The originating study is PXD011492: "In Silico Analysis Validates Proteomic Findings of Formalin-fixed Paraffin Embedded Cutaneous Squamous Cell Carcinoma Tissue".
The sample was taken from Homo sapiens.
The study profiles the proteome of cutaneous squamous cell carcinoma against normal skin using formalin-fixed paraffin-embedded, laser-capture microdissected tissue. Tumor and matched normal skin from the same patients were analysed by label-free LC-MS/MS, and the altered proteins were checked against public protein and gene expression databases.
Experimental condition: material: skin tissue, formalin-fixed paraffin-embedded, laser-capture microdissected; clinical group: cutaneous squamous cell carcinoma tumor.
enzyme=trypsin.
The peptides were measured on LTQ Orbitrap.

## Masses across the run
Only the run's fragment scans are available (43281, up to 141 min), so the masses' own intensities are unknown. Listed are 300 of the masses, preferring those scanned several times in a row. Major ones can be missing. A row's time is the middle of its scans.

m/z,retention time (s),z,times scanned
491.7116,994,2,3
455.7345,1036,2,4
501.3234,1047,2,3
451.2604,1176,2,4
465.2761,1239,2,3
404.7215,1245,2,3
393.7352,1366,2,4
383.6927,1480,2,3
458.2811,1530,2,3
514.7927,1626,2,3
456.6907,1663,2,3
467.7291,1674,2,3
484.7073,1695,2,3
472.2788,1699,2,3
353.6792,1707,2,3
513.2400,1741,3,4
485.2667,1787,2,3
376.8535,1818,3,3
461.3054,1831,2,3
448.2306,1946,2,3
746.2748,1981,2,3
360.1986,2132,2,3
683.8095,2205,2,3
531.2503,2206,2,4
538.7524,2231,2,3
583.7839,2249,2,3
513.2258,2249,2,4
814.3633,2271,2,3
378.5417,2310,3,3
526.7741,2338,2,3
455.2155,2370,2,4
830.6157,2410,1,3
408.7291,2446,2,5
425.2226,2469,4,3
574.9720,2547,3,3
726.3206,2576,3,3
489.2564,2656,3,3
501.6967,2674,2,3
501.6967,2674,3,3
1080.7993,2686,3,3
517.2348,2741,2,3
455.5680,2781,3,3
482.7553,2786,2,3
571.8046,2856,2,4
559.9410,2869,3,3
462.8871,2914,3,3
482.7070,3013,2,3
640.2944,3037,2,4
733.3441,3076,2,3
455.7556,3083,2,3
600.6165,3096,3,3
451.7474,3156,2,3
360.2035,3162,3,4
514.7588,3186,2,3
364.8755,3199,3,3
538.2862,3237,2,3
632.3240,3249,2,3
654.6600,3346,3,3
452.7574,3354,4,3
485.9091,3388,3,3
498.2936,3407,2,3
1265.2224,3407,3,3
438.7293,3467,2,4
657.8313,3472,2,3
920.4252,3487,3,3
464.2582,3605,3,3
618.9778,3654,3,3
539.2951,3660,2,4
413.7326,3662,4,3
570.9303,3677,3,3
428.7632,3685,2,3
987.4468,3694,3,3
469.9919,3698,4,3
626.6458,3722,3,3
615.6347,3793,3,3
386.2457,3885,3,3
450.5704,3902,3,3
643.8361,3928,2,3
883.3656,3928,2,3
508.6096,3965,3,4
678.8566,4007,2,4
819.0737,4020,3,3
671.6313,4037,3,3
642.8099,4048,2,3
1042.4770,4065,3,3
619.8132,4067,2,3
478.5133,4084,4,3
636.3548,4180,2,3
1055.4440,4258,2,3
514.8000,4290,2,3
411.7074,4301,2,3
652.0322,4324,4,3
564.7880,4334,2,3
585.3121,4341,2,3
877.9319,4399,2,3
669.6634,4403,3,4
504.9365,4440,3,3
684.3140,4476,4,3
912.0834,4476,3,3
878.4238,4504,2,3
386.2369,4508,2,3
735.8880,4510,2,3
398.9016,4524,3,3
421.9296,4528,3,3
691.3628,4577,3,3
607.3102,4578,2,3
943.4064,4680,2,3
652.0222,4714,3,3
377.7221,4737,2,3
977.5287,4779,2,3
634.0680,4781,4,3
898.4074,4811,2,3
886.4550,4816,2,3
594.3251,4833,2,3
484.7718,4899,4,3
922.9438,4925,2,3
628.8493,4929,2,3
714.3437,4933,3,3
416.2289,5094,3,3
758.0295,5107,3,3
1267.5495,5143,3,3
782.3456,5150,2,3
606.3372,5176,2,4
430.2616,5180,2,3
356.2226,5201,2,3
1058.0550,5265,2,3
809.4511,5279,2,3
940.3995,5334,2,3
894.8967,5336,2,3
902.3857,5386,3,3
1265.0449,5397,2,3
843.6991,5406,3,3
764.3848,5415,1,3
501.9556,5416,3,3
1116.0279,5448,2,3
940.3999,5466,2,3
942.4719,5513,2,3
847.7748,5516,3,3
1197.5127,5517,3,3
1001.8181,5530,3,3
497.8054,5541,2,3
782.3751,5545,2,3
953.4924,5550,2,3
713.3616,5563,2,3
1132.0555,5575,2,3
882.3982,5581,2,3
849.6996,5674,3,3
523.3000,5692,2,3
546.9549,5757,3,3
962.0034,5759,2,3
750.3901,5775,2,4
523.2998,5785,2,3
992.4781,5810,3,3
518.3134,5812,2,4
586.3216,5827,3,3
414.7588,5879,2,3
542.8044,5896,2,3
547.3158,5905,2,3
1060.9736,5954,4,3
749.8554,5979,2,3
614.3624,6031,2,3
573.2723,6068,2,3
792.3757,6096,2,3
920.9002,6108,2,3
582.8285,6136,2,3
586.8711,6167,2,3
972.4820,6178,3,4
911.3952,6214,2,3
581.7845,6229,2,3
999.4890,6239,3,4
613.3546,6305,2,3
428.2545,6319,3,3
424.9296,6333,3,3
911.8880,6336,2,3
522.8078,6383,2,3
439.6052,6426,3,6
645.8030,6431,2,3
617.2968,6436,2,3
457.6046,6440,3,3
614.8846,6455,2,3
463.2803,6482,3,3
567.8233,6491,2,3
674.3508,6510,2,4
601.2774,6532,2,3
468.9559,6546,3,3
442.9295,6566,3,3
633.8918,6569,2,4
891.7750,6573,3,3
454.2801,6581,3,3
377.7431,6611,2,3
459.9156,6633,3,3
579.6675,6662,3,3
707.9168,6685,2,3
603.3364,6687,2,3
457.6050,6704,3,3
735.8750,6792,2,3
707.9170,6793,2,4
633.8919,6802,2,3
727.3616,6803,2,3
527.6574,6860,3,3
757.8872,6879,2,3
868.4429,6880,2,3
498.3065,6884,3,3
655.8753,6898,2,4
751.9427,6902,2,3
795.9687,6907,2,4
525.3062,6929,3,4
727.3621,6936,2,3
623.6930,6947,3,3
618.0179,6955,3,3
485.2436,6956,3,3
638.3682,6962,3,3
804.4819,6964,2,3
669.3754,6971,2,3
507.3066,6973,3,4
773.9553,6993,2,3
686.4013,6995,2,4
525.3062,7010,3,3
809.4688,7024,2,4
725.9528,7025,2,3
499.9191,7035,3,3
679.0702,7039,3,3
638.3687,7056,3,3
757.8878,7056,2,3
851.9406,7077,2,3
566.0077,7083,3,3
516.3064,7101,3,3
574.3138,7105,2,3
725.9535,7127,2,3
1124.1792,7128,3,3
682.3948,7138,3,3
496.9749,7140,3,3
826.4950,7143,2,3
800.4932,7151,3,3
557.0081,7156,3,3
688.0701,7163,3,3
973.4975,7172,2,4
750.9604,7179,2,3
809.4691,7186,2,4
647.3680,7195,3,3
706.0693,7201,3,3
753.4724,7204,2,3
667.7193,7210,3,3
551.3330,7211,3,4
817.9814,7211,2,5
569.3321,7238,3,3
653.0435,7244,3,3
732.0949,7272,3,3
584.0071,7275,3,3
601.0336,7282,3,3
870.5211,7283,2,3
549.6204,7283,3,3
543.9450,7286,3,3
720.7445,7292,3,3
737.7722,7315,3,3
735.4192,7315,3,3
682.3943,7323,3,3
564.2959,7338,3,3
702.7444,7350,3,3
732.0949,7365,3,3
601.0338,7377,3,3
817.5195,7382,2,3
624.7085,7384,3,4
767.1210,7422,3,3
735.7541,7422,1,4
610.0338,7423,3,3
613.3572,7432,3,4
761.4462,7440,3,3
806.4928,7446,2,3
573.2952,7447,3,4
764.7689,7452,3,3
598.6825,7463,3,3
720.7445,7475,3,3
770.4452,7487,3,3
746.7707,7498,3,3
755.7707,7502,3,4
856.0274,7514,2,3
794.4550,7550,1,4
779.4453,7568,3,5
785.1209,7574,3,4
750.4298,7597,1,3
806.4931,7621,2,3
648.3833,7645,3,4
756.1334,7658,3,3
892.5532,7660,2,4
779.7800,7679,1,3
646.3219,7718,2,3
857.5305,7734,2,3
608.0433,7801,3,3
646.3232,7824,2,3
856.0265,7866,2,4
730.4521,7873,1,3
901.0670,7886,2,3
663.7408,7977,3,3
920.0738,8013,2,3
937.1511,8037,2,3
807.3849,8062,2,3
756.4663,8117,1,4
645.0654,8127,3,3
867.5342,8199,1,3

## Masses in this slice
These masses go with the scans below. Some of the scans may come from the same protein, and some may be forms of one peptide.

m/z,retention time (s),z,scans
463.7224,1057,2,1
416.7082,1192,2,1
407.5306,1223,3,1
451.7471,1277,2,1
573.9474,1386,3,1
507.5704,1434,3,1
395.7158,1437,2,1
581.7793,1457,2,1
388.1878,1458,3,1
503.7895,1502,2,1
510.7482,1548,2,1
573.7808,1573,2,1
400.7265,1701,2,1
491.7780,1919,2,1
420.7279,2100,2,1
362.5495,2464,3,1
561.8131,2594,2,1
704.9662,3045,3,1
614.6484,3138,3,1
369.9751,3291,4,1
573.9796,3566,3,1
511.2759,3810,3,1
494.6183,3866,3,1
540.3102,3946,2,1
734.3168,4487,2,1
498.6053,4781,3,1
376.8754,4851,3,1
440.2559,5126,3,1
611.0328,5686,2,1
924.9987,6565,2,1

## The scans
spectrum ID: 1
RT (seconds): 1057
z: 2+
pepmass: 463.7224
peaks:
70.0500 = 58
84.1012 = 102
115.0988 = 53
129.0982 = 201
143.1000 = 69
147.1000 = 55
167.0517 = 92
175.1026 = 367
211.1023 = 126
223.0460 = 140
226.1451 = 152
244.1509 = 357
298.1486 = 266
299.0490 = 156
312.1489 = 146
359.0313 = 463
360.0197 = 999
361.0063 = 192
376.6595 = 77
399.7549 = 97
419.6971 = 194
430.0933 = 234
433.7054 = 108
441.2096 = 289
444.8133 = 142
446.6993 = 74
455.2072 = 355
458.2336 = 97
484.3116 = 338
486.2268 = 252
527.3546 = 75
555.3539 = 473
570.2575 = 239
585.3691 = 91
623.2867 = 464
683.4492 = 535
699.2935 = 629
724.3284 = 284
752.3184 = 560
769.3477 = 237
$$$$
Assigned peaks:
- 699.2935: y5
- 752.3184: b6
- 623.2867: b5
- 455.2072: precursor-17^2
- 441.2096: y3
- 724.3284: a6
- 486.2268: b4
- 570.2575: y4
- 419.6971: y6-17^2
- 312.1489: b5^2
- 458.2336: a4
- 376.6595: b6^2
Peptide matches:
1. AREEHER (99%)
Source protein: Hsc70-interacting protein (ST13, P50502)

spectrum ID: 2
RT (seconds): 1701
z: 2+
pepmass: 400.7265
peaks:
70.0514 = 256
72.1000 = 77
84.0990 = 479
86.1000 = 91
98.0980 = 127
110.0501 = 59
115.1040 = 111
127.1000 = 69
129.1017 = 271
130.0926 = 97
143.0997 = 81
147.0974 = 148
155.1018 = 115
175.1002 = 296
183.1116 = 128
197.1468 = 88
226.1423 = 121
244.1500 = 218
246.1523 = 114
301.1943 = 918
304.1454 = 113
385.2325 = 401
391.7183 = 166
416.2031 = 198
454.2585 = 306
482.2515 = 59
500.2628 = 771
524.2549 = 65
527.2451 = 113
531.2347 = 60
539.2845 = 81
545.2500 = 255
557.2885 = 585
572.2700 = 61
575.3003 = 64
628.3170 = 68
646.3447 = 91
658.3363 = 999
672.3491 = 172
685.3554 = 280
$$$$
Assigned peaks:
- 658.3363: y6
- 500.2628: b4
- 557.2885: b5
- 129.1017: y1-18
- 545.2500: y5
- 391.7183: precursor-18^2
- 527.2451: y5-18
- 539.2845: b5-18
- 482.2515: b4-18
Peptide matches:
1. K[+14.0157]LEDGPK (90%)
Source protein: Elongation factor 1-alpha 1 (EEF1A1, P68104) (or a close relative)

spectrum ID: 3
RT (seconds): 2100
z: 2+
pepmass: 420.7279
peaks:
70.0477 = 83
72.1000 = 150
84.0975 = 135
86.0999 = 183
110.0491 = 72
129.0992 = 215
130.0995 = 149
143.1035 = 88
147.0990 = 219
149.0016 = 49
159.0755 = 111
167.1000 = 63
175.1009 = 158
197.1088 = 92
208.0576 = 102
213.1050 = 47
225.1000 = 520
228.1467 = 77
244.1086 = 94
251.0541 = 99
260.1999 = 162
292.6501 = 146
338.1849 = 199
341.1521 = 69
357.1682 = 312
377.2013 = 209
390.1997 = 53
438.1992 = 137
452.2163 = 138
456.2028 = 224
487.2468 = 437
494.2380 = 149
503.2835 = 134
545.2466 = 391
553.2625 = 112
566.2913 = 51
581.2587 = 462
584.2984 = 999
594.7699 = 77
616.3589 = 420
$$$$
Assigned peaks:
- 225.1000: b2
- 581.2587: b5
- 616.3589: y5
- 338.1849: b3
- 260.1999: y2
- 494.2380: internal-HLNE
- 452.2163: b4
- 503.2835: y4
Peptide matches:
1. SHLNEIK (85%)
Source protein: Mast cell carboxypeptidase A (CPA3, P15088)

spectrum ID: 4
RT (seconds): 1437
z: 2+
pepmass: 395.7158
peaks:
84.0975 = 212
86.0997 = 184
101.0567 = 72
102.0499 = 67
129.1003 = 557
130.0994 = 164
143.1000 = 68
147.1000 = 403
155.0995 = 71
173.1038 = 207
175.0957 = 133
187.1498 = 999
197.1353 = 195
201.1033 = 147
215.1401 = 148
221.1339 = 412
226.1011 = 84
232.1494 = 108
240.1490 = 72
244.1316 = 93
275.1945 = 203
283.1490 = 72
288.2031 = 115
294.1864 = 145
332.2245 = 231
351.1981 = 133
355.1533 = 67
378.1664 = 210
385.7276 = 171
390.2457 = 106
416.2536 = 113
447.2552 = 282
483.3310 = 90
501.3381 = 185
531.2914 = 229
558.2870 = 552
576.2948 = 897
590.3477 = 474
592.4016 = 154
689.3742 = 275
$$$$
Assigned peaks:
- 576.2948: y5
- 129.1003: y1-18
- 558.2870: y5-18
- 447.2552: y4
- 689.3742: y6
- 332.2245: y3
- 215.1401: b2
Peptide matches:
1. TLEDGKK (95%)
Source protein: Thioredoxin domain-containing protein 12 (TXNDC12, O95881)

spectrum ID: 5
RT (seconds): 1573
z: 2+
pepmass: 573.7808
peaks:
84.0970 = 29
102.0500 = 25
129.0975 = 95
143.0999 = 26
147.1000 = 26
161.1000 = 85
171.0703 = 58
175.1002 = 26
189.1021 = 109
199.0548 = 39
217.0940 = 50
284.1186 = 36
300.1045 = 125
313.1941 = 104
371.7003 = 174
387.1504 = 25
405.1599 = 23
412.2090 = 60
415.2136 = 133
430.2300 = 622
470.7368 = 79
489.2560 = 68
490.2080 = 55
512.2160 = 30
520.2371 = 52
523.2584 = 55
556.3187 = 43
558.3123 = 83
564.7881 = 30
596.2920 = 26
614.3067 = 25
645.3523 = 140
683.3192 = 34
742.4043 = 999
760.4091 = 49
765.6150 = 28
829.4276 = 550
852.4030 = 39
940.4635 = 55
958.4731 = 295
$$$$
Assigned peaks:
- 742.4043: y7
- 430.2300: y4
- 829.4276: y8
- 958.4731: y9
- 371.7003: y7^2
- 645.3523: y6
- 558.3123: y5
- 470.7368: y9-18^2
- 412.2090: y4-18
- 523.2584: y10^2
- 940.4635: y9-18
- 387.1504: b4-18
- 405.1599: b4
Peptide matches:
1. TSESPSKPGEK (99%)
Source protein: a variant or close relative of Calpastatin (CAST, P20810)

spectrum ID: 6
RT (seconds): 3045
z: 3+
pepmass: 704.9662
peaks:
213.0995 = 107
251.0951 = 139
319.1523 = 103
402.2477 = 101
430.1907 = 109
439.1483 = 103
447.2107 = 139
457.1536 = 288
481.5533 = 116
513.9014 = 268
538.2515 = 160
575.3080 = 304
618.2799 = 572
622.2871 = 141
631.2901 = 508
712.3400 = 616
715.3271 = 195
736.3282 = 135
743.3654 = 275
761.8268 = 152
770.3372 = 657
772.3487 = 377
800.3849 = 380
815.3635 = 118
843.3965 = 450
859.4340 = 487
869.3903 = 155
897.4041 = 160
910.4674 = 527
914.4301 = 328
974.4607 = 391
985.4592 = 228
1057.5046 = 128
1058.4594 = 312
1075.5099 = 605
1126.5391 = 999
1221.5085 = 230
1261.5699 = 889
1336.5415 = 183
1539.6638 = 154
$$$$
Assigned peaks:
- 1261.5699: y11
- 770.3372: y13^2
- 1075.5099: y9
- 631.2901: y11^2
- 859.4340: y7
- 974.4607: y8
- 575.3080: y5
- 457.1536: b4-18
- 538.2515: y9^2
- 1539.6638: y13
- 761.8268: y13-17^2
- 622.2871: y11-18^2
- 447.2107: y4
- 1057.5046: y9-18
- 430.1907: y4-17
Peptide matches:
1. ETEDVDYGETDFHKQDGK (90%)
Source protein: Transmembrane protein 40 (TMEM40, Q8WWA1)

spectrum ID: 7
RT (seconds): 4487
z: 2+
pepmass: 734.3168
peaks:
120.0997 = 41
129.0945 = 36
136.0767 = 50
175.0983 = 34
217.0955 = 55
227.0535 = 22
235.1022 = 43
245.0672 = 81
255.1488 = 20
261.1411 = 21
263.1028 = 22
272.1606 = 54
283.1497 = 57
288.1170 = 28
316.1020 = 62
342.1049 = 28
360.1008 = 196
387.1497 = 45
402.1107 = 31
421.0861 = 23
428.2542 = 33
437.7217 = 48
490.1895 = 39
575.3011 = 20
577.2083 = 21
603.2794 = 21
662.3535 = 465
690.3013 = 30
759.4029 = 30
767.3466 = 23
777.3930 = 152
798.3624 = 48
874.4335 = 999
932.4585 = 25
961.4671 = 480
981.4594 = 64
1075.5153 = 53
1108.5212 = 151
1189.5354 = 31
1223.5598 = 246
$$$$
Assigned peaks:
- 874.4335: y8
- 961.4671: y9
- 662.3535: y6
- 1223.5598: y11
- 360.1008: b3
- 136.0767: Y immonium
- 437.7217: y8^2
- 490.1895: internal-PDGGY
- 263.1028: internal-DF
- 603.2794: y11-18^2
Peptide matches:
1. DEDFSPDGGYIPR (99%)
Source protein: Thioredoxin domain-containing protein 12 (TXNDC12, O95881)

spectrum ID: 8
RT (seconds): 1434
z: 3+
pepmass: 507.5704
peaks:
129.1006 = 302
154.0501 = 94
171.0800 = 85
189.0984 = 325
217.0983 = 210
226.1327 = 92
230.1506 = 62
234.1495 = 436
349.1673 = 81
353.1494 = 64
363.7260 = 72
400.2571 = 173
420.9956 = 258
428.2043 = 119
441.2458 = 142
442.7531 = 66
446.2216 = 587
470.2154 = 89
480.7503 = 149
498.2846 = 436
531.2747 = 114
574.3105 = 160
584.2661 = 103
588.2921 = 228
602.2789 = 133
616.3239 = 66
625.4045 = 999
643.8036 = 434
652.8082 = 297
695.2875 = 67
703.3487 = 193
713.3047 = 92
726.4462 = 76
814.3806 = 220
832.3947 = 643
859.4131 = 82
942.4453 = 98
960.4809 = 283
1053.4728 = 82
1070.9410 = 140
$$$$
Assigned peaks:
- 832.3947: y7
- 446.2216: y4
- 234.1495: y2
- 643.8036: y11-18^2
- 129.1006: y1-18
- 652.8082: y11^2
- 960.4809: y8
- 588.2921: y10^2
- 814.3806: y7-18
- 703.3487: y6
- 574.3105: y5
- 480.7503: y8^2
- 428.2043: y4-18
- 531.2747: y9^2
- 470.2154: internal-EKPD
- 349.1673: y3
Peptide matches:
1. SEENTKEEKPDSK (99%)
Source protein: Hsc70-interacting protein (ST13, P50502) (or a close relative)

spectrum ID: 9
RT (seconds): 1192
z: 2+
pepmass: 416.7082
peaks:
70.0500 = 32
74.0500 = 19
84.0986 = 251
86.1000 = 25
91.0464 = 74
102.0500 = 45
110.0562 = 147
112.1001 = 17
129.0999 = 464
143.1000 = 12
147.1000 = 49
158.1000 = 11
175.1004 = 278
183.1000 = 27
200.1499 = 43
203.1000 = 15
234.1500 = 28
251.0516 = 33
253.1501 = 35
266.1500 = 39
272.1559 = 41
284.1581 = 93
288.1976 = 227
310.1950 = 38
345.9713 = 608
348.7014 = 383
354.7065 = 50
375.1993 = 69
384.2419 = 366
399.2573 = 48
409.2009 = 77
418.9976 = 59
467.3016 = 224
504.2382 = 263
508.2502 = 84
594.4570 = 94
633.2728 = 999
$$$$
Assigned peaks:
- 633.2728: y5
- 504.2382: y4
- 375.1993: y3
Peptide matches:
1. AKEEAER (60%)

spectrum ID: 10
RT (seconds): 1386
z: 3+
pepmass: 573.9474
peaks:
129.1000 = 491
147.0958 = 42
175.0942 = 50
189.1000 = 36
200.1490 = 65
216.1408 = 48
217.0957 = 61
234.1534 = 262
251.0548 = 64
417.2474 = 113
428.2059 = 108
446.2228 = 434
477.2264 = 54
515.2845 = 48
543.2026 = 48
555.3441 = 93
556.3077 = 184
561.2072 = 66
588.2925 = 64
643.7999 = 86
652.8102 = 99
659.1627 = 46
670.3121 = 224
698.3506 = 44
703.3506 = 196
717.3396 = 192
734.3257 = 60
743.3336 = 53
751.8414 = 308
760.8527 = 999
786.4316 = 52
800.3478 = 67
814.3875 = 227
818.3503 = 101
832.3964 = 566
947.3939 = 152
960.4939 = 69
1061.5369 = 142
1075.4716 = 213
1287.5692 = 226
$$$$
Relative to scan 8, the neutral mass is about 199.13 Da heavier. Recurring here: scan 8's y4, y6, y7, y8, y10^2 and y11^2.
Assigned peaks:
- 760.8527: y13^2
- 832.3964: y7
- 129.1000: y1-18
- 446.2228: y4
- 751.8414: y13-18^2
- 814.3875: y7-18
- 1287.5692: y11-17
- 703.3506: y6
- 717.3396: y12^2
- 556.3077: y5-18
- 1061.5369: y9
- 428.2059: y4-18
- 652.8102: y11^2
- 643.7999: y11-18^2
- 960.4939: y8
- 588.2925: y10^2
Peptide matches:
1. AKSEENTKEEKPDSK (99%)
Source protein: Hsc70-interacting protein (ST13, P50502) (or a close relative)

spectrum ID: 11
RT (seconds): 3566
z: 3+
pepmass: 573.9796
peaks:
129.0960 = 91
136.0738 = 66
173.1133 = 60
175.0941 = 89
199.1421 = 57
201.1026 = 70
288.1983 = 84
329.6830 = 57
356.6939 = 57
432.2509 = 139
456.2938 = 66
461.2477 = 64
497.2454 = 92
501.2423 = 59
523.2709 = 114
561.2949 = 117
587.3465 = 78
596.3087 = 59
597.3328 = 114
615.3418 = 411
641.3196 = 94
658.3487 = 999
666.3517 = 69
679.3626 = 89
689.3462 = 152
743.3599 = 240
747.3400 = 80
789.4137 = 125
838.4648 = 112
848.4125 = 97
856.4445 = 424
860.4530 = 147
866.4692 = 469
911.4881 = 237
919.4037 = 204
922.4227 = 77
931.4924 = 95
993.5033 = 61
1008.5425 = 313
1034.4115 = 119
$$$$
Assigned peaks:
- 658.3487: y6
- 866.4692: b10
- 615.3418: b7
- 1008.5425: y10
- 911.4881: y9
- 432.2509: y4
- 561.2949: y5
- 597.3328: b7-18
- 641.3196: y6-17
- 288.1983: y2
- 587.3465: a7
- 329.6830: y6^2
Peptide matches:
1. SLGK[+14.0157]GSAPPGPVPEGSIR (35%)
Source protein: Glutathione S-transferase omega-1 (GSTO1, P78417), if the peptide is right

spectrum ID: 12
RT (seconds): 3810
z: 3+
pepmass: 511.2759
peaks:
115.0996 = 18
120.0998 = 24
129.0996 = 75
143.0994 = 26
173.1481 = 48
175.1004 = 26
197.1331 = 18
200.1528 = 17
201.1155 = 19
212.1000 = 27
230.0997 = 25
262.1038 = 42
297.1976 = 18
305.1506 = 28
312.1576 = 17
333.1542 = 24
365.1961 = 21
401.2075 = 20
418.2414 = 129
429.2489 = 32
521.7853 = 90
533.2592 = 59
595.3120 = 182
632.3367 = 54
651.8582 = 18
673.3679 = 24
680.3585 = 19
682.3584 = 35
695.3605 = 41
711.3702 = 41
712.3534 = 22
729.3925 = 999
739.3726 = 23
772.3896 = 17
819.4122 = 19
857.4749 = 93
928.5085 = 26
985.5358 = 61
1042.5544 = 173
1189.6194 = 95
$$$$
Assigned peaks:
- 729.3925: y7
- 595.3120: y12^2
- 1042.5544: y11
- 418.2414: y4
- 1189.6194: y12
- 857.4749: y8
- 521.7853: y11^2
- 985.5358: y10
- 533.2592: y5
- 632.3367: y6
- 695.3605: y14^2
- 711.3702: y7-18
- 429.2489: y8^2
- 212.1000: b3-18
- 928.5085: y9
- 333.1542: internal-FGGA
- 712.3534: y7-17
- 365.1961: y7^2
- 401.2075: y4-17
- 651.8582: y13^2
Peptide matches:
1. AASIFGGAKPVDTAAR (99%)
Source protein: Eukaryotic translation initiation factor 4B (EIF4B, P23588)

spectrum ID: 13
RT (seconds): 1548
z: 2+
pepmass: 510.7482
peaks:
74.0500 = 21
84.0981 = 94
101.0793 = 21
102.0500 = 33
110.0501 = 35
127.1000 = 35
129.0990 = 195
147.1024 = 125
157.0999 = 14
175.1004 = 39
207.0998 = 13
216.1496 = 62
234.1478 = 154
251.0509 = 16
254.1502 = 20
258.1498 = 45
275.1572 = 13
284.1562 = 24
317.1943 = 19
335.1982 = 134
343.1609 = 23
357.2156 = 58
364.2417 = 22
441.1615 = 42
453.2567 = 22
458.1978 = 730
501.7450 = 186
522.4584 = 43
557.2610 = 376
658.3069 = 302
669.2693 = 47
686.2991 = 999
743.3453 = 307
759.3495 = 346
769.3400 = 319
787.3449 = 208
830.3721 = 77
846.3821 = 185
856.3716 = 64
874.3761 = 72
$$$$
Assigned peaks:
- 686.2991: b6
- 458.1978: b4
- 557.2610: b5
- 759.3495: a7
- 769.3400: b7-18
- 658.3069: a6
- 787.3449: b7
- 129.0990: y1-18
- 501.7450: precursor-18^2
- 846.3821: y8-18
- 234.1478: y2
- 335.1982: y3
- 874.3761: b8
- 856.3716: b8-18
- 669.2693: b6-17
- 441.1615: b4-17
Peptide matches:
1. RGEDVETSK (99%)
Source protein: Endothelial differentiation-related factor 1 (EDF1, O60869)

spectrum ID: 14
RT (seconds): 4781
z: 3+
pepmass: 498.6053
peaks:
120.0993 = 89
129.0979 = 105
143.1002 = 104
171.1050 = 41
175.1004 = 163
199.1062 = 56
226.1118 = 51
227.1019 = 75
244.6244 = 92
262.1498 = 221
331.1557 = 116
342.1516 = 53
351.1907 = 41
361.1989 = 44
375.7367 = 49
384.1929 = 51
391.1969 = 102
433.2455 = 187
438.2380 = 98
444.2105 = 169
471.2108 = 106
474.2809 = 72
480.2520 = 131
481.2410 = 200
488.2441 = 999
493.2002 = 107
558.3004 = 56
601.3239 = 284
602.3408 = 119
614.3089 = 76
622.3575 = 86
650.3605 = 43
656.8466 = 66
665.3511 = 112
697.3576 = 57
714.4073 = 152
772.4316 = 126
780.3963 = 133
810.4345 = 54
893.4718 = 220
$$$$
Assigned peaks:
- 488.2441: y4
- 601.3239: y5
- 262.1498: y2
- 893.4718: b8
- 714.4073: y6
- 780.3963: b7
- 480.2520: internal-KFGF
- 471.2108: y4-17
- 391.1969: y3
- 438.2380: b8-18^2
- 244.6244: y4^2
- 227.1019: b2-17
- 558.3004: b5-18
Peptide matches:
1. DKGKFGFLLPESR (90%)
Source protein: Mast cell carboxypeptidase A (CPA3, P15088)

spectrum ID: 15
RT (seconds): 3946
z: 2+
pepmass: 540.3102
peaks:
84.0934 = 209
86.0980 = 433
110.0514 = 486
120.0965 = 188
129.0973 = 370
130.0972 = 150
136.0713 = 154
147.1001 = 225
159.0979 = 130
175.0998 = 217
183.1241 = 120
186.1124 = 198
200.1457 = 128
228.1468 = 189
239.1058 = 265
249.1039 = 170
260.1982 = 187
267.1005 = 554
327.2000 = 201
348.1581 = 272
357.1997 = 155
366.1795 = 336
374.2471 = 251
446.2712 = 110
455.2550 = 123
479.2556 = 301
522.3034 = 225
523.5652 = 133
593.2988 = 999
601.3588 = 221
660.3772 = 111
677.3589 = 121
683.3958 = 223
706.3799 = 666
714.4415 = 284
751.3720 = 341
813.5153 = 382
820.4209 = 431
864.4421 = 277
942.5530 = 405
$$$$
Assigned peaks:
- 593.2988: b5
- 706.3799: b6
- 86.0980: L/I immonium
- 820.4209: b7
- 942.5530: y8
- 813.5153: y7
- 366.1795: b3
- 479.2556: b4
- 714.4415: y6
- 348.1581: b3-18
- 601.3588: y5
- 327.2000: internal-VIN
- 260.1982: y2
- 455.2550: internal-ININ
Peptide matches:
1. HEVININLK (99%)
Source protein: Glutathione S-transferase omega-1 (GSTO1, P78417)

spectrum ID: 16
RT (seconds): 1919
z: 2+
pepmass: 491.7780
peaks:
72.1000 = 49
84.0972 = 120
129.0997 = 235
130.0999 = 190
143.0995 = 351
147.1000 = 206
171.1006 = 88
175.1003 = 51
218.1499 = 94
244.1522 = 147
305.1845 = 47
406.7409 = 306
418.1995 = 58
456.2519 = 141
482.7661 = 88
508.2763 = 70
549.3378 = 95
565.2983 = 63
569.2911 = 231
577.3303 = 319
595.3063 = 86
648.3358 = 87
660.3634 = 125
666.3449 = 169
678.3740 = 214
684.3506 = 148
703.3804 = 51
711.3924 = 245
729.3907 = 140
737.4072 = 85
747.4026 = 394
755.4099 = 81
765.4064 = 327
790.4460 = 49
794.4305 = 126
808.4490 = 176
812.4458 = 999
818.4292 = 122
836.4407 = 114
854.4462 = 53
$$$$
Assigned peaks:
- 812.4458: y7
- 747.4026: b7-18
- 765.4064: b7
- 577.3303: b5
- 711.3924: y6
- 129.0997: y1-18
- 569.2911: y5
- 678.3740: b6
- 808.4490: a8
- 456.2519: y8^2
- 794.4305: y7-18
- 660.3634: b6-18
- 818.4292: b8-18
- 836.4407: b8
- 549.3378: a5
- 218.1499: y2
- 482.7661: precursor-18^2
- 508.2763: internal-TK[+14.0157]YT
- 305.1845: y3
Peptide matches:
1. AVTK[+14.0157]YTSAK (90%)
Source protein: Histone H2B type 1-J (H2BC11, P06899) (or a close relative)

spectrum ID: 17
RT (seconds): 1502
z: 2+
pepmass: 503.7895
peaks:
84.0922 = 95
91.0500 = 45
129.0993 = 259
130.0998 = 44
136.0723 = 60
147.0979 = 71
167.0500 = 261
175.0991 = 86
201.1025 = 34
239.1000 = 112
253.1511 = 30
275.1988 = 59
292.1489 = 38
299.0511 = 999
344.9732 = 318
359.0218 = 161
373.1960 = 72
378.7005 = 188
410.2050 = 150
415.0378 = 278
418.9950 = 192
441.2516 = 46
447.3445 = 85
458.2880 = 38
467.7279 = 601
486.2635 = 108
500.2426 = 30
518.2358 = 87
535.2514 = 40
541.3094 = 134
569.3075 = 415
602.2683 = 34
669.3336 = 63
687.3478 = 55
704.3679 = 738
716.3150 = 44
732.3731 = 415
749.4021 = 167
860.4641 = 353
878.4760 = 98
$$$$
Assigned peaks:
- 569.3075: b5
- 732.3731: b6
- 860.4641: b7
- 441.2516: b4
Peptide matches:
1. LRGNQYKK (85%)
Source protein: Matrix-remodeling-associated protein 7 (MXRA7, P84157)

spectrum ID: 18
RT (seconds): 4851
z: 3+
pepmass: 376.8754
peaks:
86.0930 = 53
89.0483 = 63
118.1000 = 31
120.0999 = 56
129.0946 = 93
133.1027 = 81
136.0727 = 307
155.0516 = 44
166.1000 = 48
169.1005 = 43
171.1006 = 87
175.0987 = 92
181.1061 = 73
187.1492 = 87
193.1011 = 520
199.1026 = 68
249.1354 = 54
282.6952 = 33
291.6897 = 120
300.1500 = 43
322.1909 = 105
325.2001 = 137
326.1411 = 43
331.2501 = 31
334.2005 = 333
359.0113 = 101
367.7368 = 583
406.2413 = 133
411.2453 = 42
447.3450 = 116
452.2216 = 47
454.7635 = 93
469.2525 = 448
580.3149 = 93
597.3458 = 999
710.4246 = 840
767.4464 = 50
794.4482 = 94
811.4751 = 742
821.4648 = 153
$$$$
Assigned peaks:
- 597.3458: y4
- 710.4246: y5
- 811.4751: y6
- 469.2525: y3
- 136.0727: Y immonium
- 406.2413: y6^2
- 794.4482: y6-17
- 454.7635: y7^2
- 580.3149: y4-17
- 452.2216: y3-17
Peptide matches:
1. GYPTIKFFR (99%)
Source protein: Protein disulfide-isomerase (P4HB, P07237)

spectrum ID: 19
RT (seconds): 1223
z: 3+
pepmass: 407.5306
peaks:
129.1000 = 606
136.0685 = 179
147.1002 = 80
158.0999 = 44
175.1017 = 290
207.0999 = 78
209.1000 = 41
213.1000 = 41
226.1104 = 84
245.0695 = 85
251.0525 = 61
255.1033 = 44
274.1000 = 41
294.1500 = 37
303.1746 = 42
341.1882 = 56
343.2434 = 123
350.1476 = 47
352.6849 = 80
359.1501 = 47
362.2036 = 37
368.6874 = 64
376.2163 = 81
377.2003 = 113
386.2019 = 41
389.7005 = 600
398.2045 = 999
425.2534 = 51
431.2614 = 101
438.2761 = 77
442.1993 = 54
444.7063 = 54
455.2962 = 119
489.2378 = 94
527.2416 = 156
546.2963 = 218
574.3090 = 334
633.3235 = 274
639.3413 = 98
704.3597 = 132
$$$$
Assigned peaks:
- 633.3235: y5
- 546.2963: y4
- 704.3597: y6
- 431.2614: y3
- 489.2378: y9^2
- 352.6849: y6^2
- 444.7063: y8-18^2
- 303.1746: y2
Peptide matches:
1. DKASDASDKQR (99%)
Source protein: Disks large-associated protein 4 (DLGAP4, Q9Y2H0)

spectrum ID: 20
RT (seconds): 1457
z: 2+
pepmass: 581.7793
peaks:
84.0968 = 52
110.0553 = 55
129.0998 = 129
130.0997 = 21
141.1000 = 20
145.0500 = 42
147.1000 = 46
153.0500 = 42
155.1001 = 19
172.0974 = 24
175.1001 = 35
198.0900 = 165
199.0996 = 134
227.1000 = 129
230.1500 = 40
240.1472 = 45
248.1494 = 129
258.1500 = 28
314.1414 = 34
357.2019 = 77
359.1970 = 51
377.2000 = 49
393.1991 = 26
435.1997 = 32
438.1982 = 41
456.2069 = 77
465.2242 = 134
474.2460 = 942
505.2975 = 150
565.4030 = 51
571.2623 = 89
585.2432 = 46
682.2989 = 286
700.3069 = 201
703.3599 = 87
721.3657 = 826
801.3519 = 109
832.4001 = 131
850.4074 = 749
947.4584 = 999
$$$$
Assigned peaks:
- 947.4584: y8
- 721.3657: y6
- 850.4074: y7
- 700.3069: internal-PESEKE
- 505.2975: y4
- 465.2242: y8-18^2
- 832.4001: y7-18
- 129.0998: y1-18
- 227.1000: internal-PE
- 703.3599: y6-18
- 377.2000: y3
- 230.1500: y2-18
Peptide matches:
1. GSAPESEKETK (99%)
Source protein: Mast cell carboxypeptidase A (CPA3, P15088)

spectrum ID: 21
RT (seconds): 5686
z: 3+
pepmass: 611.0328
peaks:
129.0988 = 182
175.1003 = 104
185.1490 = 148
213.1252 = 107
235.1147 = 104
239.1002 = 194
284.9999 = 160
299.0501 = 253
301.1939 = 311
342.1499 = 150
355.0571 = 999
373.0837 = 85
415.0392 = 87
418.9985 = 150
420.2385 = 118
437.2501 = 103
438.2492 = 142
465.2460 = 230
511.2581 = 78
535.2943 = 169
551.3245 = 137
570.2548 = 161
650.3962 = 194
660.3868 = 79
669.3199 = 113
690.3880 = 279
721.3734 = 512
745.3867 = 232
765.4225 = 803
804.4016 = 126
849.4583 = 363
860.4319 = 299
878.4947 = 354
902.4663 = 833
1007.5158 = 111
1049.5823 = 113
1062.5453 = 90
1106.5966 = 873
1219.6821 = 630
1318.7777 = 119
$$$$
Assigned peaks:
- 1106.5966: y9
- 1219.6821: y10
- 721.3734: y5
- 849.4583: y6
- 535.2943: y4
- 1049.5823: y8
Peptide matches:
1. VIATKVLGTVKWFNVR (45%)
2. VLATKVLGTVKWFNVR (45%)
These differ only by I and L, which have the same mass.
Source protein: Y-box-binding protein 1 (YBX1, P67809) (or a close relative)

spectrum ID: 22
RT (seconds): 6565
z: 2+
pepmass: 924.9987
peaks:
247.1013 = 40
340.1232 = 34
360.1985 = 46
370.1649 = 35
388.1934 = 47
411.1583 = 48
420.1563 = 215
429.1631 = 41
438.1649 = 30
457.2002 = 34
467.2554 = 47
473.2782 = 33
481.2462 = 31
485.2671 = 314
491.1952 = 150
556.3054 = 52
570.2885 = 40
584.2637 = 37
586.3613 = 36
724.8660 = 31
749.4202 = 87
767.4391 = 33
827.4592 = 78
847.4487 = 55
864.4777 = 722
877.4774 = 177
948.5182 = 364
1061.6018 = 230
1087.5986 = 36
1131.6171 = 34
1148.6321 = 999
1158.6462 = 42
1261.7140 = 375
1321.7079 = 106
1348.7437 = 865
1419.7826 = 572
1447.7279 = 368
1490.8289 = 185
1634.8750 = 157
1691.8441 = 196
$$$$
Assigned peaks:
- 1148.6321: y10
- 1348.7437: y12
- 1419.7826: y13
- 1261.7140: y11
- 948.5182: y8
- 1061.6018: y9
- 1490.8289: y14
- 877.4774: y7
- 1634.8750: y16
- 749.4202: y6
- 360.1985: y3
- 570.2885: b7-18
- 586.3613: y5
- 473.2782: y4
Peptide matches:
1. ITGSAASISLAQYLINAR (90%)
Source protein: Poly(rC)-binding protein 1 (PCBP1, Q15365)

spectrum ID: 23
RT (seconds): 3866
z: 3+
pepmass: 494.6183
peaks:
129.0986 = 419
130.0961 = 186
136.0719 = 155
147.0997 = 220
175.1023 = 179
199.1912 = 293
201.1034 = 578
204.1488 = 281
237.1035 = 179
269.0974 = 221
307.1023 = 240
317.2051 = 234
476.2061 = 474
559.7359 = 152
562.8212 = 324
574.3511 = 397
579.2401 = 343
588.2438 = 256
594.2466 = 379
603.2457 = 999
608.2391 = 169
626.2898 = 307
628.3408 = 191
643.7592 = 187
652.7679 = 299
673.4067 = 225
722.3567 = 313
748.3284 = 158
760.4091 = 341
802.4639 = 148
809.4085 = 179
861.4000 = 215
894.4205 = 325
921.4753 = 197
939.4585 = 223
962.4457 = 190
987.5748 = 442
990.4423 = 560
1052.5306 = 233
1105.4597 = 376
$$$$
Assigned peaks:
- 987.5748: y10
- 574.3511: y6
- 562.8212: y11^2
- 628.3408: y12^2
- 802.4639: y8
Peptide matches:
1. LLMHGKEVGSIIGK (90%)
Source protein: Poly(rC)-binding protein 1 (PCBP1, Q15365) (or a close relative)

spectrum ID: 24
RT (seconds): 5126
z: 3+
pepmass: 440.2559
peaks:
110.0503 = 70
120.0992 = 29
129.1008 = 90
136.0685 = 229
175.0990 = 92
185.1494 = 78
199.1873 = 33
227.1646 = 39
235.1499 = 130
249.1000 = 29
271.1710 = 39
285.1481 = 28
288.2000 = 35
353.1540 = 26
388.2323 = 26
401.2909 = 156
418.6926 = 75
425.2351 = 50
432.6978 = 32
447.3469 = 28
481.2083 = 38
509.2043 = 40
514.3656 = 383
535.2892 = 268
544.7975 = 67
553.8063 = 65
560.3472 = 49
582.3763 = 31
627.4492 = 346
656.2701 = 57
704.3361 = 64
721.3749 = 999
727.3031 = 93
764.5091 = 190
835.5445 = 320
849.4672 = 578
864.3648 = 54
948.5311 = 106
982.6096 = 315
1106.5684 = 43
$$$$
Assigned peaks:
- 721.3749: y5
- 849.4672: y6
- 535.2892: y4
- 948.5311: y7
- 544.7975: y9-18^2
- 553.8063: y9^2
- 704.3361: y5-17
- 425.2351: y6^2
- 388.2323: y3
Peptide matches:
1. VLGTVKWFNVR (99%)
Source protein: Y-box-binding protein 1 (YBX1, P67809) (or a close relative)
Likely also present: YVGGQEHFAHLLILR, charge 4, m/z 438.99; its peaks: y2 288.2000, y4 514.3656, y5 627.4492, y6 764.5091, y7 835.5445, y8 982.6096

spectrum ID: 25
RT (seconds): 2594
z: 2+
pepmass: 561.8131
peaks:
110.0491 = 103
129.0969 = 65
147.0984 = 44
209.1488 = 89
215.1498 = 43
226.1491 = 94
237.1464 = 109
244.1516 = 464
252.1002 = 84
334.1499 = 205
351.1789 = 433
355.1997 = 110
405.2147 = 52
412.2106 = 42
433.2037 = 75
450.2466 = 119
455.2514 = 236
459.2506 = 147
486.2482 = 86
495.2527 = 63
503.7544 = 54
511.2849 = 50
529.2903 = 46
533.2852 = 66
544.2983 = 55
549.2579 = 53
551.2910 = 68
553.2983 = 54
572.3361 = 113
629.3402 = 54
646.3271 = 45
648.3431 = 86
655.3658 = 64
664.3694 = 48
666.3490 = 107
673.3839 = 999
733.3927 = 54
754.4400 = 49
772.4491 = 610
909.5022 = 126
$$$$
Assigned peaks:
- 673.3839: y6
- 772.4491: y7
- 351.1789: b3
- 455.2514: y8^2
- 334.1499: b3-17
- 459.2506: y4
- 909.5022: y8
- 450.2466: b4
- 572.3361: y5
- 355.1997: y3-17
- 551.2910: b5
- 533.2852: b5-18
- 655.3658: y6-18
- 733.3927: b7-18
- 553.2983: precursor-17^2
- 754.4400: y7-18
- 664.3694: b6
Peptide matches:
1. VNHVTLSQPK (99%)
Source protein: Beta-2-microglobulin (B2M, P61769)

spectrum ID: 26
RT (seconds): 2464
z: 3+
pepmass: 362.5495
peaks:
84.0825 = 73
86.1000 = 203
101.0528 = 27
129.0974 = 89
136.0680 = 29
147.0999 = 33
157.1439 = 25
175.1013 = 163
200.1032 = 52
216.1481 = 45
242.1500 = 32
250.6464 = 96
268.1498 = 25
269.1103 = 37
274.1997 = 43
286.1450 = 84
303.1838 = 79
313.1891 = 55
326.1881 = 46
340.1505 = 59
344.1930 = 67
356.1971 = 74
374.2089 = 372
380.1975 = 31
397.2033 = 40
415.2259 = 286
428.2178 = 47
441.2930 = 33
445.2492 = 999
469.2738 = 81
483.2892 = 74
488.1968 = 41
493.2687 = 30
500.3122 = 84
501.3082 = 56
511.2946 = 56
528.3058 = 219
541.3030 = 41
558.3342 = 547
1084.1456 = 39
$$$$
Assigned peaks:
- 445.2492: y4
- 558.3342: y5
- 374.2089: y3
- 415.2259: b4
- 528.3058: b5
- 500.3122: a5
- 286.1450: y2-17
- 344.1930: b3
- 511.2946: b5-17
- 200.1032: internal-QA
- 428.2178: y4-17
- 326.1881: b3-18
- 541.3030: y5-17
Peptide matches:
1. SKQAILAAQR (99%)
Source protein: Endothelial differentiation-related factor 1 (EDF1, O60869)

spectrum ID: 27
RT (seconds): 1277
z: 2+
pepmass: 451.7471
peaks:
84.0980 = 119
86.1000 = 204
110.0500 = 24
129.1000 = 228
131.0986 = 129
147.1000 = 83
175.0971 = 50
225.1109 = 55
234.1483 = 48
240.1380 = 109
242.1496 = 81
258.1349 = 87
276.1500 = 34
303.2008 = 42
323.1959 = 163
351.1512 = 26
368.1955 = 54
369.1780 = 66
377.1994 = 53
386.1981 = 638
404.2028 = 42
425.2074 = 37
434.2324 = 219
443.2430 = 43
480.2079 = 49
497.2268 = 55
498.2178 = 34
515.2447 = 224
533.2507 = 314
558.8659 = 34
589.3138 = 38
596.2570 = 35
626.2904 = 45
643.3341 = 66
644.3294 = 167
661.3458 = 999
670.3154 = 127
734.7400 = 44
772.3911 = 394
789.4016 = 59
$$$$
Assigned peaks:
- 661.3458: y5
- 386.1981: y3-18
- 533.2507: y4
- 129.1000: y1-18
- 515.2447: y4-18
- 242.1496: b2
- 643.3341: y5-18
- 789.4016: y6
- 276.1500: y2
Peptide matches:
1. LQKEQEK (90%)
Source protein: Eukaryotic translation initiation factor 4B (EIF4B, P23588) (or a close relative)

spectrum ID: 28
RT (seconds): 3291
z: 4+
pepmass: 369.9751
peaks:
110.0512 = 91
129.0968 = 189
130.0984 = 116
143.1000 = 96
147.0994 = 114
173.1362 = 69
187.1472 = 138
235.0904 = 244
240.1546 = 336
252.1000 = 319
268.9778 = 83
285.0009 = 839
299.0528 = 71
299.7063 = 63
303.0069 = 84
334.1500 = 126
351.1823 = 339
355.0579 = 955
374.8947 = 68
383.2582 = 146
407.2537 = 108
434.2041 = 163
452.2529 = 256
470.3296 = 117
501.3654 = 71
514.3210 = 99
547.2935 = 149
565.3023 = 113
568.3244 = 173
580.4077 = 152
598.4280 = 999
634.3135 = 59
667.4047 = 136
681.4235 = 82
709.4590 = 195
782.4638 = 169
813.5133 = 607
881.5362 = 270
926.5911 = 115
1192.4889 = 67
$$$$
Assigned peaks:
- 598.4280: y5
- 813.5133: y7
- 351.1823: b3
- 709.4590: y6-17
- 334.1500: b3-17
- 926.5911: y8
- 407.2537: y7^2
- 514.3210: y9^2
- 501.3654: y4
Peptide matches:
1. VNHVTLSQPK[+14.0157]IVK (35%)
Source protein: Beta-2-microglobulin (B2M, P61769), if the peptide is right

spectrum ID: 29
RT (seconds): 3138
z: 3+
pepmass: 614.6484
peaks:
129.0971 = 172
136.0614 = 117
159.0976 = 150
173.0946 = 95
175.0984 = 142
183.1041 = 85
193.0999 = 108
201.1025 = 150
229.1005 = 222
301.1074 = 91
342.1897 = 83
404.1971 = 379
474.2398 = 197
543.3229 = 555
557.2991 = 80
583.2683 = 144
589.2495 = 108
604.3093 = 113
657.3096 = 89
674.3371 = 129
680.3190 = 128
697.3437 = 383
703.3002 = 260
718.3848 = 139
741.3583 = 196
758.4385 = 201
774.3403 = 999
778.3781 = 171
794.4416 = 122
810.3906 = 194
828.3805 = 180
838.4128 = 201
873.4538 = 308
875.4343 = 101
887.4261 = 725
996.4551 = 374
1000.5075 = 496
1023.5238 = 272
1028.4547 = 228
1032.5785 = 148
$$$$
Assigned peaks:
- 404.1971: y3
- 1023.5238: y9
- 838.4128: y7
- 741.3583: y6
- 718.3848: y13^2
- 604.3093: y5
Peptide matches:
1. GYWGNKIGKPHTVPC[+57.0215]K (90%)
Source protein: Small ribosomal subunit protein uS5 (RPS2, P15880)

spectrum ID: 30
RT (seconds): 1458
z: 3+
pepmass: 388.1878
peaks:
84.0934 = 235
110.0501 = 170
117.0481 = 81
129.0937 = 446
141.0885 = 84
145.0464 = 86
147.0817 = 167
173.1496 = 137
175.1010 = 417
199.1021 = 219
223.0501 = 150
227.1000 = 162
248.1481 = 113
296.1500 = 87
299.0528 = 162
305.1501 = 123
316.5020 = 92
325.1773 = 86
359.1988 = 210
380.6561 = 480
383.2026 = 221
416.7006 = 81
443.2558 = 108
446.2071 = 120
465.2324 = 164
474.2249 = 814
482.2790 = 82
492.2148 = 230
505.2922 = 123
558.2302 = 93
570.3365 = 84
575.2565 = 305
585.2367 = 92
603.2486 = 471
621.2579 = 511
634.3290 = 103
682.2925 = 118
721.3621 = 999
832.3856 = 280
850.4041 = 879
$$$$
The same neutral mass as scan 20, in a different charge state and at about the same time. Recurring here: scan 20's y4, y6 and y7.
Assigned peaks:
- 721.3621: y6
- 850.4041: y7
- 359.1988: y3-18
- 465.2324: y8-18^2
- 505.2922: y4
- 634.3290: y5
- 416.7006: y7-18^2
Peptide matches:
1. GSAPESEKETK (90%)
Source protein: Mast cell carboxypeptidase A (CPA3, P15088)

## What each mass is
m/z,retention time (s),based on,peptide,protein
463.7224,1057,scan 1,AREEHER,ST13
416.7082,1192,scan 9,AKEEAER (uncertain),-
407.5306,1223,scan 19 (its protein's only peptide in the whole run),DKASDASDKQR,DLGAP4 (rests on one peptide)
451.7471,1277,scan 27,LQKEQEK,EIF4B (or a close relative)
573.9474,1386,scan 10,AKSEENTKEEKPDSK,ST13 (or a close relative)
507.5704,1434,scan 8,SEENTKEEKPDSK,ST13 (or a close relative)
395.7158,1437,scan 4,TLEDGKK,TXNDC12
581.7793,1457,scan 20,GSAPESEKETK,CPA3
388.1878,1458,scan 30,GSAPESEKETK,CPA3
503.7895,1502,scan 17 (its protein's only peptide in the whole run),LRGNQYKK,MXRA7 (rests on one peptide)
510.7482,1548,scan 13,RGEDVETSK,EDF1
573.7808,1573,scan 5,TSESPSKPGEK,a variant or close relative of CAST
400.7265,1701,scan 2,K[+14.0157]LEDGPK,EEF1A1 (or a close relative)
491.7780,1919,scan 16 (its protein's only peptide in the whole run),AVTK[+14.0157]YTSAK,H2BC11 (or a close relative) (rests on one peptide)
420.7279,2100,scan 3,SHLNEIK,CPA3
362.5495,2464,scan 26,SKQAILAAQR,EDF1
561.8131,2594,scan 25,VNHVTLSQPK,B2M
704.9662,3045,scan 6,ETEDVDYGETDFHKQDGK,TMEM40
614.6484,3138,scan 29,GYWGNKIGKPHTVPC[+57.0215]K,RPS2
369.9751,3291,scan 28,VNHVTLSQPK[+14.0157]IVK (only a guess),"B2M, if the peptide is right"
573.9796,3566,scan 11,SLGK[+14.0157]GSAPPGPVPEGSIR (only a guess),"GSTO1, if the peptide is right"
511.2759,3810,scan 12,AASIFGGAKPVDTAAR,EIF4B
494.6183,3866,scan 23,LLMHGKEVGSIIGK,PCBP1 (or a close relative)
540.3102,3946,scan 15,HEVININLK,GSTO1
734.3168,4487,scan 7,DEDFSPDGGYIPR,TXNDC12
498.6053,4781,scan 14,DKGKFGFLLPESR,CPA3
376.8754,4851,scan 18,GYPTIKFFR,P4HB
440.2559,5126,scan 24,VLGTVKWFNVR,YBX1 (or a close relative)
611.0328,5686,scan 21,VIATKVLGTVKWFNVR (I or L uncertain),YBX1 (or a close relative)
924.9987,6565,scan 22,ITGSAASISLAQYLINAR,PCBP1

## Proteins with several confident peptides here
- Scans 1, 8 and 10: 3 peptides of Hsc70-interacting protein (ST13, P50502). These scans cover residues 49-63 and 257-263 of its 369 residues. 2 of the peptides could also come from a close relative.
- Scans 3, 14, 20 and 30: 3 peptides of Mast cell carboxypeptidase A (CPA3, P15088). These scans cover residues 274-284, 292-298 and 381-393 of its 417 residues.
- Scans 4 and 7: 2 peptides of Thioredoxin domain-containing protein 12 (TXNDC12, O95881). These scans cover residues 42-48 and 102-114 of its 172 residues.
- Scans 12 and 27: 2 peptides of Eukaryotic translation initiation factor 4B (EIF4B, P23588). These scans cover residues 357-372 and 380-386 of its 611 residues. 1 of the peptides could also come from a close relative.
- Scans 13 and 26: 2 peptides of Endothelial differentiation-related factor 1 (EDF1, O60869). These scans cover residues 24-42 of its 148 residues.
- Scans 21 and 24: 2 peptides of Y-box-binding protein 1 (YBX1, P67809). These scans cover residues 54-69 of its 324 residues. Each could also come from a close relative.
- Scans 22 and 23: 2 peptides of Poly(rC)-binding protein 1 (PCBP1, Q15365). These scans cover residues 18-31 and 329-346 of its 356 residues. 1 of the peptides could also come from a close relative.